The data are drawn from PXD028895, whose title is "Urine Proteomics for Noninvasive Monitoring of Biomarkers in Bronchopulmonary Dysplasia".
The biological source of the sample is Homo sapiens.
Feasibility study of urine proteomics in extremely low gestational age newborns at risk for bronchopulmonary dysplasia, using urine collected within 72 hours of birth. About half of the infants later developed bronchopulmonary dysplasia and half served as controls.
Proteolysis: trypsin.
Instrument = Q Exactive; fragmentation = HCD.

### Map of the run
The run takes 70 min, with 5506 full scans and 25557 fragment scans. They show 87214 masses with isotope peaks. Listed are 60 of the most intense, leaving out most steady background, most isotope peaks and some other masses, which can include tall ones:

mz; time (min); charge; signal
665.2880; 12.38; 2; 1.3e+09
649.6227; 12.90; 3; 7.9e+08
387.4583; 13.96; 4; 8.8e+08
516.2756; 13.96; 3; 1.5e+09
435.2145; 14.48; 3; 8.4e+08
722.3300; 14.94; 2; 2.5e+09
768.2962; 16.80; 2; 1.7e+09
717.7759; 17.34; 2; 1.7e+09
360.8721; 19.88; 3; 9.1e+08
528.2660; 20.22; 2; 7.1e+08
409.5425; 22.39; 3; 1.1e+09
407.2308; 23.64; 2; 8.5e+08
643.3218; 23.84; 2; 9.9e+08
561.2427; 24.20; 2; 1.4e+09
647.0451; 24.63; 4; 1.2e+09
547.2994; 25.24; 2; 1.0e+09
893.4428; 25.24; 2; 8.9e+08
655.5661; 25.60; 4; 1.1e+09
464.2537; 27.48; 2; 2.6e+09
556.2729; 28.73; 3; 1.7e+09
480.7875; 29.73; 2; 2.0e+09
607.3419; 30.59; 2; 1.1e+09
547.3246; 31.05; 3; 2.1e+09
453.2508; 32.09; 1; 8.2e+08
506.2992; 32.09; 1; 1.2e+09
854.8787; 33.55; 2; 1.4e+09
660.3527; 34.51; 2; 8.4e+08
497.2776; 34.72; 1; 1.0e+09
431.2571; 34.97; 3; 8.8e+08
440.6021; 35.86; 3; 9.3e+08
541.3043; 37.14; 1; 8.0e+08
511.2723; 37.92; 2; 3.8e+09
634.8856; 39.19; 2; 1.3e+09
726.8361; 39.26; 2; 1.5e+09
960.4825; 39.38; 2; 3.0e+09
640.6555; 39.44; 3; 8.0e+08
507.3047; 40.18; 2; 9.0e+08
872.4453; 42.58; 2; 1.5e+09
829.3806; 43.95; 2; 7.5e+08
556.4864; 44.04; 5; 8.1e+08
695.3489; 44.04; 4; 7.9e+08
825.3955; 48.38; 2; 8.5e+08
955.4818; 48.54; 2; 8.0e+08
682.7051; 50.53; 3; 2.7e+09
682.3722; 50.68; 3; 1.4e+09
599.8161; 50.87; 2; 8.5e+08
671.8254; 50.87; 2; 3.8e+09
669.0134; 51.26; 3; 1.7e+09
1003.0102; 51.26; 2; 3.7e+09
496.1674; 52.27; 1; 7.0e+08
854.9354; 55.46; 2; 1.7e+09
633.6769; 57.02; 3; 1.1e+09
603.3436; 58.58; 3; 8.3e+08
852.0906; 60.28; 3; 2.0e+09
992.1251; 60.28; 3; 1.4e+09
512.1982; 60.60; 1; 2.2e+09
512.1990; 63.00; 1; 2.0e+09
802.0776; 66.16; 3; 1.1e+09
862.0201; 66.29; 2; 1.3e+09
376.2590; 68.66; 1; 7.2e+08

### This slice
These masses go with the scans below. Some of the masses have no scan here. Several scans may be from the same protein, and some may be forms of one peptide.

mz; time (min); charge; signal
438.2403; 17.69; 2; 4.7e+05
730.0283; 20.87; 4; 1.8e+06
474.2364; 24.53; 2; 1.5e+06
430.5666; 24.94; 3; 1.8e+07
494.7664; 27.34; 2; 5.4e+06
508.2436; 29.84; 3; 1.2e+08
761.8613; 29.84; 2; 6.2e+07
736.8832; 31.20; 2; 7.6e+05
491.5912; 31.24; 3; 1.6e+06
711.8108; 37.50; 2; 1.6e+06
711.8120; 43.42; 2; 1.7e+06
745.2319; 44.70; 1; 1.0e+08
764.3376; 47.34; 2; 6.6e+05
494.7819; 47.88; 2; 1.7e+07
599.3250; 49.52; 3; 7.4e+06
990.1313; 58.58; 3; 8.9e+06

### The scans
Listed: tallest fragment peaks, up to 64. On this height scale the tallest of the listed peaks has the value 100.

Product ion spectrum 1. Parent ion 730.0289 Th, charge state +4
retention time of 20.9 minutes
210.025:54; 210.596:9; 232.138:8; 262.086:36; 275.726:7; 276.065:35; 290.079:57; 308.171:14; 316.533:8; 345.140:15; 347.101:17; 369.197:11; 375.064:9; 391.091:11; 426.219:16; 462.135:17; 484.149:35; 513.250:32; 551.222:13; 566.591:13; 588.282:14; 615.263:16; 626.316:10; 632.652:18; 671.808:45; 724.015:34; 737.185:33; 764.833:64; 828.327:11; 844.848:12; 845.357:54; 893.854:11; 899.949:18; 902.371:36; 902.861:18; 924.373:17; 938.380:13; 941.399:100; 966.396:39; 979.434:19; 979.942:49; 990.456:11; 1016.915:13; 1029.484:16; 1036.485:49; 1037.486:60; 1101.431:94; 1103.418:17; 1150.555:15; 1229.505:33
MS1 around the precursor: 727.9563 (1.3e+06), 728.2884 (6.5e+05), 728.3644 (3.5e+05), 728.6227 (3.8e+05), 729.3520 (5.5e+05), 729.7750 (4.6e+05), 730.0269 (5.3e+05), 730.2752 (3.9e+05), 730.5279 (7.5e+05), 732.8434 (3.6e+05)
Peptide matches: {"C(cam)EC(cam)DDGFTGADC(cam)GELKC(cam)PNGC(cam)SGHGR as its M+1 isotope": 0.99}
From: Tenascin (TNC, P24821)
Assignments: {"941.399": "y9", "1101.431": "y10", "764.833": "y14^2", "290.079": "b2", "845.357": "y15^2 isotope", "671.808": "y12^2", "966.396": "y18^2", "902.371": "y16^2", "262.086": "a2", "276.065": "C(cam)D internal", "1229.505": "y11", "737.185": "b6", "513.250": "y5", "347.101": "ADC(cam) internal", "924.373": "y9-NH3", "426.219": "y4", "615.263": "y11^2", "345.140": "TGAD internal", "551.222": "y10^2", "1016.915": "y19^2", "844.848": "y15^2", "893.854": "y16-NH3^2", "391.091": "C(cam)DD internal", "369.197": "y3", "232.138": "y2"}

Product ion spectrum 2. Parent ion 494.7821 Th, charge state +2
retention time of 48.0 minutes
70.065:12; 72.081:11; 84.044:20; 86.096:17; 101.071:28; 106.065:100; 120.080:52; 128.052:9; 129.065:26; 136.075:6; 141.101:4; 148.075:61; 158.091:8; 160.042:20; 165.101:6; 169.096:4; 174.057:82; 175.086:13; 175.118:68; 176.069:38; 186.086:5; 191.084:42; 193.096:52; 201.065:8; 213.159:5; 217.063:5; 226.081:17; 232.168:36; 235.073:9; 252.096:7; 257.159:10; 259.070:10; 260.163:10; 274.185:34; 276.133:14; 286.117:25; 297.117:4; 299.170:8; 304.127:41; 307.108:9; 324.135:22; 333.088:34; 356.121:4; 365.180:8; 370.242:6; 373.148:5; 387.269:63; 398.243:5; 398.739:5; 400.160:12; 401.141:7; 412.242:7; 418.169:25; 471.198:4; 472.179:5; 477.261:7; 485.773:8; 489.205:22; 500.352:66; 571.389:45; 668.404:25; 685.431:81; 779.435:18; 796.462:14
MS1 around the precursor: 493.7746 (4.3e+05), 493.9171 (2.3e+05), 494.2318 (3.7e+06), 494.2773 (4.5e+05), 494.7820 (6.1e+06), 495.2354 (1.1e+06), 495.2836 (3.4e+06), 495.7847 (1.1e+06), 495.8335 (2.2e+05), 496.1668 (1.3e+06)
Peptide matches: {"TSYHLVLR": 0.55}
From: Leukemia inhibitory factor receptor (LIFR, P42702), if the peptide is right
Assignments: {"175.118": "y1", "500.352": "y4", "387.269": "y3", "489.205": "b4", "86.096": "L/I immonium", "72.081": "V immonium", "485.773": "parent-H2O^2", "158.091": "y1-NH3", "370.242": "y3-NH3", "136.075": "Y immonium", "471.198": "b4-H2O"}

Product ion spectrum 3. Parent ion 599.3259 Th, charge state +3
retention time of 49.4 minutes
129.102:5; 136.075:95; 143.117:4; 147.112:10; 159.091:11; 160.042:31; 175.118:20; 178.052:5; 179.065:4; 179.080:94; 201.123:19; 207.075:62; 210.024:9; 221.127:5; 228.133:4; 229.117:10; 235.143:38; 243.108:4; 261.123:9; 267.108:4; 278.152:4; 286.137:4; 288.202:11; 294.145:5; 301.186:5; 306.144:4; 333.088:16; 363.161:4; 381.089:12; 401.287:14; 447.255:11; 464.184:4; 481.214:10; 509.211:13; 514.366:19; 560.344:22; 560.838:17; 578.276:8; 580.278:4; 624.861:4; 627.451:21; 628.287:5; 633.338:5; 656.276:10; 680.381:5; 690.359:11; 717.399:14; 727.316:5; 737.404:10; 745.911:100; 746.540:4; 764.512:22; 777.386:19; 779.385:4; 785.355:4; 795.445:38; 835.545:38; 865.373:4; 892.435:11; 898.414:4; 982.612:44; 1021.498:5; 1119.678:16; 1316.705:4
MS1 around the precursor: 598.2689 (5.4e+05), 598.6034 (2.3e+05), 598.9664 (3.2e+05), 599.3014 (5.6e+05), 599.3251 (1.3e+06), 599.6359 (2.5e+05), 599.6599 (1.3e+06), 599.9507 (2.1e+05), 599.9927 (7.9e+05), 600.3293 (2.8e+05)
Peptide matches: {"(carb)-YVGGQEHFAHLLILR": 0.90}
From: Alpha-1-acid glycoprotein 1 (ORM1, P02763)
Assignments: {"745.911": "y13^2", "136.075": "Y immonium", "179.080": "a1", "207.075": "b1", "982.612": "y8", "795.445": "y14^2", "835.545": "y7", "764.512": "y6", "560.344": "y9^2", "627.451": "y5", "175.118": "y1", "514.366": "y4", "1119.678": "y9", "717.399": "y12^2", "401.287": "y3", "288.202": "y2", "737.404": "y13-NH3^2", "481.214": "b8^2", "680.381": "y11-NH3^2", "278.152": "a2", "624.861": "y10^2", "243.108": "GGQ internal", "306.144": "b2", "267.108": "EH internal", "363.161": "b3"}

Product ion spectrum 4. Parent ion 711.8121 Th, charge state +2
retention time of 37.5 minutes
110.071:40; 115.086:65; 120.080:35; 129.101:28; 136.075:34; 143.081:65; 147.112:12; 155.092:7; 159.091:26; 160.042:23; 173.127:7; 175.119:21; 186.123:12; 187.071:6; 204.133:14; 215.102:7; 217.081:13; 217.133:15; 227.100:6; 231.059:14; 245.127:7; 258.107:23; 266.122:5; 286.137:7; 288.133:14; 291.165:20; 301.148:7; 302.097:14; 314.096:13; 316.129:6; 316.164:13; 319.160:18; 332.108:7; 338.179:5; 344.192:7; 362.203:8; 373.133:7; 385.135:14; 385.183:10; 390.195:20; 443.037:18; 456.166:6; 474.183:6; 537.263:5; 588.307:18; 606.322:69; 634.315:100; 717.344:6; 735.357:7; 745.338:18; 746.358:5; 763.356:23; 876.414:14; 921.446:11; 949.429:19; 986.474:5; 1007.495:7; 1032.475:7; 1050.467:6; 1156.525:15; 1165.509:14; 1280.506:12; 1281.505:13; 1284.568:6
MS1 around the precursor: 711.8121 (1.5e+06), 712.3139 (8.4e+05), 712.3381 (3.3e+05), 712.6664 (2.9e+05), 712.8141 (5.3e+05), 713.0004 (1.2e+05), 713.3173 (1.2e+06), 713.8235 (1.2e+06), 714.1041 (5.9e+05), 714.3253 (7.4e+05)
Peptide matches: {"AADDTWEPFAS(fo)GK": 0.90}
From: Transthyretin (TTR, P02766)
Assignments: {"634.315": "y6", "115.086": "a2", "143.081": "b2", "120.080": "F immonium", "129.101": "y1-H2O", "159.091": "W immonium", "258.107": "b3", "763.356": "y7", "390.195": "y4", "949.429": "y8", "319.160": "y3", "217.133": "PF-CO internal", "302.097": "ADD internal", "204.133": "y2", "288.133": "TW internal", "231.059": "DD internal", "1165.509": "y10", "314.096": "DDT-H2O internal", "217.081": "DT internal", "316.164": "PFA internal", "186.123": "y2-H2O", "147.112": "y1", "301.148": "y3-H2O", "245.127": "PF internal", "332.108": "DDT internal", "1032.475": "y9-H2O", "373.133": "b4", "187.071": "AD internal", "316.129": "WE internal", "227.100": "EP internal", "456.166": "b5-H2O", "474.183": "b5", "537.263": "y5"}

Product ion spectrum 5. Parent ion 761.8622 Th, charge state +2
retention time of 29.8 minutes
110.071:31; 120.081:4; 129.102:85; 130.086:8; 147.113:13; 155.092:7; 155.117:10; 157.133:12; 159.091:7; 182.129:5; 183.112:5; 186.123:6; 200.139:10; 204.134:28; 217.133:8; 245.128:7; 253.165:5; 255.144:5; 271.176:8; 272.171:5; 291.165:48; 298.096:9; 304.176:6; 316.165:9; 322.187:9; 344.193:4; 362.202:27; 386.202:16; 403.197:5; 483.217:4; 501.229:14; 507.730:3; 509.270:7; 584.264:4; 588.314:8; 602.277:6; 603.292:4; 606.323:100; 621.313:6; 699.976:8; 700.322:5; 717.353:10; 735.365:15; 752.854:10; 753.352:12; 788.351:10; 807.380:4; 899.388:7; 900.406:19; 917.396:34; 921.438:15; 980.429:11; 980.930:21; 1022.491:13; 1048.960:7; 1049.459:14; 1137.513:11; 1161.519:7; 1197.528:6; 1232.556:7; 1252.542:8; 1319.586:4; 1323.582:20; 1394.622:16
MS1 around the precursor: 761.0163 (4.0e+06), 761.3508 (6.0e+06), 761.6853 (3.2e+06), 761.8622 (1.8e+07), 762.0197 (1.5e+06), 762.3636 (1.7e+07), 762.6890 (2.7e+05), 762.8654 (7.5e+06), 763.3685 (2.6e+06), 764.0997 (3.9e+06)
Peptide matches: {"KAADDTWEPFASGK": 0.99}
From: Transthyretin (TTR, P02766)
Assignments: {"606.323": "y6", "129.102": "y1-H2O", "291.165": "y3", "917.396": "b8", "204.134": "y2", "362.202": "y4", "1323.582": "y12", "1394.622": "y13", "386.202": "b4", "735.365": "y7", "921.438": "y8", "501.229": "b5", "1022.491": "y9", "147.113": "y1", "753.352": "parent-NH3^2", "1137.513": "y10", "200.139": "b2", "717.353": "y7-H2O", "752.854": "parent-H2O^2", "788.351": "b7", "316.165": "PFA internal", "1252.542": "y11", "217.133": "PF-CO internal", "130.086": "y1-NH3", "588.314": "y6-H2O", "271.176": "b3", "245.128": "PF internal", "1232.556": "b11", "159.091": "W immonium", "1161.519": "b10", "899.388": "b8-H2O", "509.270": "y5", "602.277": "b6", "186.123": "y2-H2O", "182.129": "b2-H2O", "253.165": "b3-H2O", "183.112": "b2-NH3", "403.197": "PFAS internal", "483.217": "b5-H2O", "120.081": "F immonium", "584.264": "b6-H2O", "344.193": "y4-H2O", "1319.586": "b12", "507.730": "b9^2"}
Likely co-fragmented peptide: AIHC(cam)PRPHDFENGEYWPR [z=3] - y2 272.171, b3 322.187, y4 621.313, y6 807.380, y9 1197.528

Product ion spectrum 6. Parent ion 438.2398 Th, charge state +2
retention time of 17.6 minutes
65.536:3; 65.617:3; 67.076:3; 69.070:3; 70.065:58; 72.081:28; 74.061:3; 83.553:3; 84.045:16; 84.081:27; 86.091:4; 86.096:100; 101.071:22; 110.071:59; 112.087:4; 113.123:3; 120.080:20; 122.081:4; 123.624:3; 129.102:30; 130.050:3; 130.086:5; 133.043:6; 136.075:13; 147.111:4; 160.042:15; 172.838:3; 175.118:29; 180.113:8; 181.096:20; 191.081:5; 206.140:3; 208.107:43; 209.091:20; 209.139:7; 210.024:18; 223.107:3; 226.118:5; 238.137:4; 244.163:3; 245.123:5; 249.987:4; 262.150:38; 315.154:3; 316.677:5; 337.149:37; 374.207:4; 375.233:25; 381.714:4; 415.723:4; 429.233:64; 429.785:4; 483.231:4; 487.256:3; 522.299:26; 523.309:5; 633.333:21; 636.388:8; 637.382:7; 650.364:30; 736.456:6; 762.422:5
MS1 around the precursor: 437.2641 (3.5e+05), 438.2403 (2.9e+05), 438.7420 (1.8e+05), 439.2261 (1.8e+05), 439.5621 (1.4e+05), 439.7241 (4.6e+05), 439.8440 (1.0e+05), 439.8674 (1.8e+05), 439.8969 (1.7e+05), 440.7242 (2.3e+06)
Peptide matches: {"QPQFISR": 0.99}
From: Vitronectin (VTN, P04004) (or a close relative)
Assignments: {"86.096": "L/I immonium", "429.233": "parent-H2O^2", "70.065": "P immonium", "208.107": "b2-H2O", "262.150": "y2", "337.149": "b3-NH3", "650.364": "y5", "175.118": "y1", "522.299": "y4", "375.233": "y3", "101.071": "a1", "633.333": "y5-NH3", "209.091": "b2-NH3", "120.080": "F immonium", "84.045": "Q-NH3 immonium", "226.118": "b2", "245.123": "y2-NH3", "316.677": "y5-H2O^2", "112.087": "R-NH3 immonium", "374.207": "y6^2", "483.231": "b4-H2O"}

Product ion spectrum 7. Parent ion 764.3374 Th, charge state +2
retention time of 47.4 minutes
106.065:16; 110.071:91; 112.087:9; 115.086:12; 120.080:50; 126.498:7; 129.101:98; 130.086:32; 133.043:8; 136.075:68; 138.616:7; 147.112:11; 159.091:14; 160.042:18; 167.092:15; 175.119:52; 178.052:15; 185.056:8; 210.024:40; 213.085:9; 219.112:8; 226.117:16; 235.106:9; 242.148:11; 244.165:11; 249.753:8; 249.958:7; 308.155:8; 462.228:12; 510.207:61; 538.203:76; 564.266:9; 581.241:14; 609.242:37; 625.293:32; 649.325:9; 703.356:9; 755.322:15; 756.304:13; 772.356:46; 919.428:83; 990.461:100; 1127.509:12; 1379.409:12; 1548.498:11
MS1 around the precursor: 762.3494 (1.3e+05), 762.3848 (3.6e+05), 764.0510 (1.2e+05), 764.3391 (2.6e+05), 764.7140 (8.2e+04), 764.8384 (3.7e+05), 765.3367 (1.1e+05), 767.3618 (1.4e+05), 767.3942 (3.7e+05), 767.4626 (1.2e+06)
Peptide matches: {"C(pyrocam)ISGHAFFYTGER": 0.70}
From: Meprin A subunit alpha (MEP1A, Q16819), if the peptide is right
Assignments: {"990.461": "y8", "110.071": "H immonium", "919.428": "y7", "538.203": "b5", "136.075": "Y immonium", "510.207": "a5", "175.119": "y1", "120.080": "F immonium", "772.356": "y6", "609.242": "b6", "625.293": "y5", "755.322": "parent-H2O^2", "756.304": "b7", "462.228": "y4", "1127.509": "y9", "564.266": "y9^2", "112.087": "R-NH3 immonium", "219.112": "AF internal"}

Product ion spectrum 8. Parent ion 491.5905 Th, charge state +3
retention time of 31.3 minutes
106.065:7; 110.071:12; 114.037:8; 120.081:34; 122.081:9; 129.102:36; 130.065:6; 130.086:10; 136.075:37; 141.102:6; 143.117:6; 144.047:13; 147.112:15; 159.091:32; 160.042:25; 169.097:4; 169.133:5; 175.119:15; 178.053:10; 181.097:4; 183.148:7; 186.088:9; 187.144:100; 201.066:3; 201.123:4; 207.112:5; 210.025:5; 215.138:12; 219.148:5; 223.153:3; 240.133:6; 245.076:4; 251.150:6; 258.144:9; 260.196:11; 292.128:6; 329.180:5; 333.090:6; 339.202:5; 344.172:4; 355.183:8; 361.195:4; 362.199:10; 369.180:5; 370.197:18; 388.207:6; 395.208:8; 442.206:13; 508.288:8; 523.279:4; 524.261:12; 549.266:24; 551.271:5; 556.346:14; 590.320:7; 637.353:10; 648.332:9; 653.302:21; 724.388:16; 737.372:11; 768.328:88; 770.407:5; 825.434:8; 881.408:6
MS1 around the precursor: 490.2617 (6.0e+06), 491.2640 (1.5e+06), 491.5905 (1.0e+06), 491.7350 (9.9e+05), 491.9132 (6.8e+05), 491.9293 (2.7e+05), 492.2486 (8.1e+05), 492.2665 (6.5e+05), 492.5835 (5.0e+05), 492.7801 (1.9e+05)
Peptide matches: {"KEYGAVTSFTELK": 0.99}
From: Transforming growth factor beta receptor type 3 (TGFBR3, Q03167)
Assignments: {"136.075": "Y immonium", "129.102": "y1-H2O", "120.081": "F immonium", "549.266": "b5", "724.388": "y6", "147.112": "y1", "260.196": "y2", "637.353": "y5", "130.086": "y1-NH3", "258.144": "b2", "648.332": "b6", "825.434": "y7", "292.128": "YGA internal", "240.133": "b2-H2O", "329.180": "GAVT internal"}
Likely co-fragmented peptide: TLDEYWR [z=2] - y1 175.119, b2 215.138, y2 361.195, y3 524.261, y4 653.302, y5 768.328, y6 881.408

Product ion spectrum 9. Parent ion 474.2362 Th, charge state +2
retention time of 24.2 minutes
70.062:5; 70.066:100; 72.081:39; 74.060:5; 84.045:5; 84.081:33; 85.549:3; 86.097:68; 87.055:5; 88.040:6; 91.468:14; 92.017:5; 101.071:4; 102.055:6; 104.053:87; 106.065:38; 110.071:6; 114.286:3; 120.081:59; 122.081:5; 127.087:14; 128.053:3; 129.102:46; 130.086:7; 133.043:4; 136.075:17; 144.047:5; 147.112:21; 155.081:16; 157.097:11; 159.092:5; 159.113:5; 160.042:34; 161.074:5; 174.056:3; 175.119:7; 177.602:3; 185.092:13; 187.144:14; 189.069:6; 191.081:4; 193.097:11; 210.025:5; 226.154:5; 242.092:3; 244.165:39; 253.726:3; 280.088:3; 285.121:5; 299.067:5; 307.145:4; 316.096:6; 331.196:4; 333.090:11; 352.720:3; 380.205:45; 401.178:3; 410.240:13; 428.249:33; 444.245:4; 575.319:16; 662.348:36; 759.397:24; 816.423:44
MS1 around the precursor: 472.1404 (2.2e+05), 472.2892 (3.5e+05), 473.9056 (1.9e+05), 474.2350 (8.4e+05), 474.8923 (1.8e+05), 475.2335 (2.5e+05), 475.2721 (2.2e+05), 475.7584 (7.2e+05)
Peptide matches: {"MGPSFPSPK": 0.99}
From: Nectin-2 (NECTIN2, Q92692)
Assignments: {"70.066": "P immonium", "104.053": "M immonium", "120.081": "F immonium", "129.102": "y1-H2O", "380.205": "y7^2", "816.423": "y8", "244.165": "y2", "662.348": "y6", "84.081": "K-NH3 immonium", "428.249": "y4", "759.397": "y7", "147.112": "y1", "575.319": "y5", "155.081": "GP internal", "127.087": "GP-CO internal", "185.092": "PS internal", "410.240": "y4-H2O", "157.097": "PS-CO internal", "130.086": "y1-NH3", "189.069": "b2", "226.154": "y2-H2O", "161.074": "a2", "331.196": "y3"}

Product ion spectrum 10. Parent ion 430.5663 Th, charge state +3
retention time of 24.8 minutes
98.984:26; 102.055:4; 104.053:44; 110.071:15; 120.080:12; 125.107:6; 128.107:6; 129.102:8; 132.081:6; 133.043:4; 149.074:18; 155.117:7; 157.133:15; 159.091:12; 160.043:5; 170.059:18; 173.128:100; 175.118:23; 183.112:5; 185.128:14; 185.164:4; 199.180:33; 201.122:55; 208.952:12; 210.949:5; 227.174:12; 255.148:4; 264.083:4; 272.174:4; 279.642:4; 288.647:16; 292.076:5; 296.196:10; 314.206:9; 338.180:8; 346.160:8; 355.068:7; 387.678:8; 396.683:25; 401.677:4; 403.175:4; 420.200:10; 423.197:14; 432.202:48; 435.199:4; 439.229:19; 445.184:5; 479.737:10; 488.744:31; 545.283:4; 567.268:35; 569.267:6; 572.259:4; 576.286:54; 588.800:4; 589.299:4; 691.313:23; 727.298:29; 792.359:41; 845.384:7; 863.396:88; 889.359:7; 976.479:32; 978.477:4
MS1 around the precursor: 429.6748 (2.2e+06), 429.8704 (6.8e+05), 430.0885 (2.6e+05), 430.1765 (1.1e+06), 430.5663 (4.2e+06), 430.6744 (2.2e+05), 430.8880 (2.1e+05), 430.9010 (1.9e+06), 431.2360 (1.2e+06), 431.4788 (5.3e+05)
Peptide matches: {"LSIIATDHTYR": 0.99}
From: Collagen alpha-1(VI) chain (COL6A1, P12109)
Assignments: {"173.128": "a2", "863.396": "y7", "201.122": "b2", "576.286": "y4", "432.202": "y7^2", "792.359": "y6", "199.180": "II-CO internal", "976.479": "y8", "488.744": "y8^2", "396.683": "y6^2", "175.118": "y1", "691.313": "y5", "439.229": "y3", "288.647": "y4^2", "110.071": "H immonium", "157.133": "IA-CO internal", "185.128": "IA internal", "423.197": "y7-H2O^2", "227.174": "II internal", "479.737": "y8-H2O^2", "296.196": "b3-H2O", "314.206": "b3", "387.678": "y6-H2O^2", "338.180": "y2", "346.160": "y5^2", "845.384": "y7-H2O", "183.112": "b2-H2O", "589.299": "y10^2 isotope", "588.800": "y10^2", "279.642": "y4-H2O^2", "545.283": "y9^2"}

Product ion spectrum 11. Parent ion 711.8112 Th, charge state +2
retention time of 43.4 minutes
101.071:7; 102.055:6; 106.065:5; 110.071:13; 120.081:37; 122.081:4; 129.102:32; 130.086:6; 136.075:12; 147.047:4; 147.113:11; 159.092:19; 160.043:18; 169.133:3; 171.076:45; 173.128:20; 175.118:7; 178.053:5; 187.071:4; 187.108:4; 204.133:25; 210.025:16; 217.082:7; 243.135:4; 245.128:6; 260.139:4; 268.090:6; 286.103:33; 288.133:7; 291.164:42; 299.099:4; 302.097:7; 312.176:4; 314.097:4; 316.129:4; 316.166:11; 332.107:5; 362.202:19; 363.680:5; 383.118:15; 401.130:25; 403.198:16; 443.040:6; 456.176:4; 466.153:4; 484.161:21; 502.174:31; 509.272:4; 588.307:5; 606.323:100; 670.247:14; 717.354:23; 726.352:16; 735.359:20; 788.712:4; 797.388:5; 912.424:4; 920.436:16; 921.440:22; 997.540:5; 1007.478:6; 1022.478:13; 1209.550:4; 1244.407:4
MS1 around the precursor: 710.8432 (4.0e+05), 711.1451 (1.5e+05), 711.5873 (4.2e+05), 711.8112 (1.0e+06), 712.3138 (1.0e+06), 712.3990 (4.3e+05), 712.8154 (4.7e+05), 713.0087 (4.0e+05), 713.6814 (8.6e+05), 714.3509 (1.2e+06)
Compared with scan 5, the neutral mass is about 100.10 Da lighter. The peaks in common include that scan's y2, y3, y4, y5, y6, y7, y8 and y9. Shifted by that mass: that scan's b3 to 171.076 (b2 here), b4 to 286.103 (b3 here), b5 to 401.130 (b4 here), b6 to 502.174 (b5 here).
Peptide matches: {"(fo)-AADDTWEPFASGK": 0.90}
From: Transthyretin (TTR, P02766)
Assignments: {"606.323": "y6", "171.076": "b2", "291.164": "y3", "120.081": "F immonium", "286.103": "b3", "129.102": "y1-H2O", "502.174": "b5", "204.133": "y2", "401.130": "b4", "717.354": "y7-H2O", "921.440": "y8", "484.161": "b5-H2O", "735.359": "y7", "362.202": "y4", "159.092": "W immonium", "403.198": "PFAS internal", "383.118": "b4-H2O", "670.247": "b6-H2O", "1022.478": "y9", "147.113": "y1", "316.166": "PFA internal", "217.082": "DT internal", "288.133": "TW internal", "302.097": "ADD internal", "130.086": "y1-NH3", "245.128": "PF internal", "268.090": "b3-H2O", "102.055": "E immonium", "588.307": "y6-H2O", "332.107": "DDT internal", "260.139": "TW-CO internal", "509.272": "y5", "187.071": "AD internal", "187.108": "y2-NH3", "314.097": "DDT-H2O internal", "316.129": "WE internal"}

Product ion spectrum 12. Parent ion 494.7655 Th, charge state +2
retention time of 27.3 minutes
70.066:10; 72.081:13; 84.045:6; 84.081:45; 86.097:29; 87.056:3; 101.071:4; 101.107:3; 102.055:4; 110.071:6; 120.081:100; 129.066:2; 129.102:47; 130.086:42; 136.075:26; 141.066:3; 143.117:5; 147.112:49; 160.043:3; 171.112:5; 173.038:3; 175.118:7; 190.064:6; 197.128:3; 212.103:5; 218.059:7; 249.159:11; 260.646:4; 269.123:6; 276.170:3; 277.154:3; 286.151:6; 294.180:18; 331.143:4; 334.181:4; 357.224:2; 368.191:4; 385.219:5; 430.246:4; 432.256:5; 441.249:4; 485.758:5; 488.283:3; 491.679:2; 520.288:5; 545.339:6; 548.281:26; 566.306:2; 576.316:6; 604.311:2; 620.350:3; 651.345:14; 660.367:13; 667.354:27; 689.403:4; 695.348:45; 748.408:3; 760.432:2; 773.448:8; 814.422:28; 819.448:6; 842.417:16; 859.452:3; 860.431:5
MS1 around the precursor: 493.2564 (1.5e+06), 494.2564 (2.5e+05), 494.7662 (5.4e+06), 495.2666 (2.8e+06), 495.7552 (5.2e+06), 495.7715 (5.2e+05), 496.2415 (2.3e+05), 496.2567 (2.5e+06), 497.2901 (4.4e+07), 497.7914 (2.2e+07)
Peptide matches: {"ERVYFFK": 0.99}
From: Vitronectin (VTN, P04004)
Assignments: {"120.081": "F immonium", "147.112": "y1", "129.102": "y1-H2O", "695.348": "b5", "84.081": "K-NH3 immonium", "130.086": "y1-NH3", "814.422": "a6", "667.354": "a5", "136.075": "Y immonium", "548.281": "b4", "294.180": "y2", "842.417": "b6", "72.081": "V immonium", "269.123": "b2-NH3", "84.045": "E-H2O immonium", "286.151": "b2", "520.288": "a4", "385.219": "b3", "485.758": "parent-H2O^2", "102.055": "a1", "430.246": "y6^2", "441.249": "y3", "368.191": "b3-NH3", "276.170": "y2-H2O", "277.154": "y2-NH3", "101.107": "K immonium", "357.224": "a3", "604.311": "y4", "566.306": "RVYF internal"}

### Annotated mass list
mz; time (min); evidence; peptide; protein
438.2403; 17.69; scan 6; QPQFISR; VTN (or a close relative)
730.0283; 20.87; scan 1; C(cam)EC(cam)DDGFTGADC(cam)GELKC(cam)PNGC(cam)SGHGR as its M+1 isotope; TNC
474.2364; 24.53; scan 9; MGPSFPSPK; NECTIN2
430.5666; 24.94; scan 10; LSIIATDHTYR; COL6A1
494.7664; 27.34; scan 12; ERVYFFK; VTN
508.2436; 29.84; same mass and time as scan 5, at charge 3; KAADDTWEPFASGK; TTR
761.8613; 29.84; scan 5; KAADDTWEPFASGK; TTR
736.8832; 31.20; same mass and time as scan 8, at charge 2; KEYGAVTSFTELK; TGFBR3
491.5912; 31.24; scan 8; KEYGAVTSFTELK; TGFBR3
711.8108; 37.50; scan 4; AADDTWEPFAS(fo)GK; TTR
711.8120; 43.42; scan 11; (fo)-AADDTWEPFASGK; TTR
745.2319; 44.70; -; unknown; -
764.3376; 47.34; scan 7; C(pyrocam)ISGHAFFYTGER (uncertain); MEP1A, if the peptide is right
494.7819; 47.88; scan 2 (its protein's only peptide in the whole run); TSYHLVLR (uncertain); LIFR, if the peptide is right (rests on one peptide)
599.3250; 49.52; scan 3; (carb)-YVGGQEHFAHLLILR; ORM1
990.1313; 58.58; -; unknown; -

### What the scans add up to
- Scans 4, 5 and 11: 2 peptides of Transthyretin (TTR, P02766). These scans cover residues 55-68 of its 147 residues.
- Scans 6 and 12: 2 peptides of Vitronectin (VTN, P04004). These scans cover residues 269-275 and 331-337 of its 478 residues. 1 of the peptides could also come from a close relative.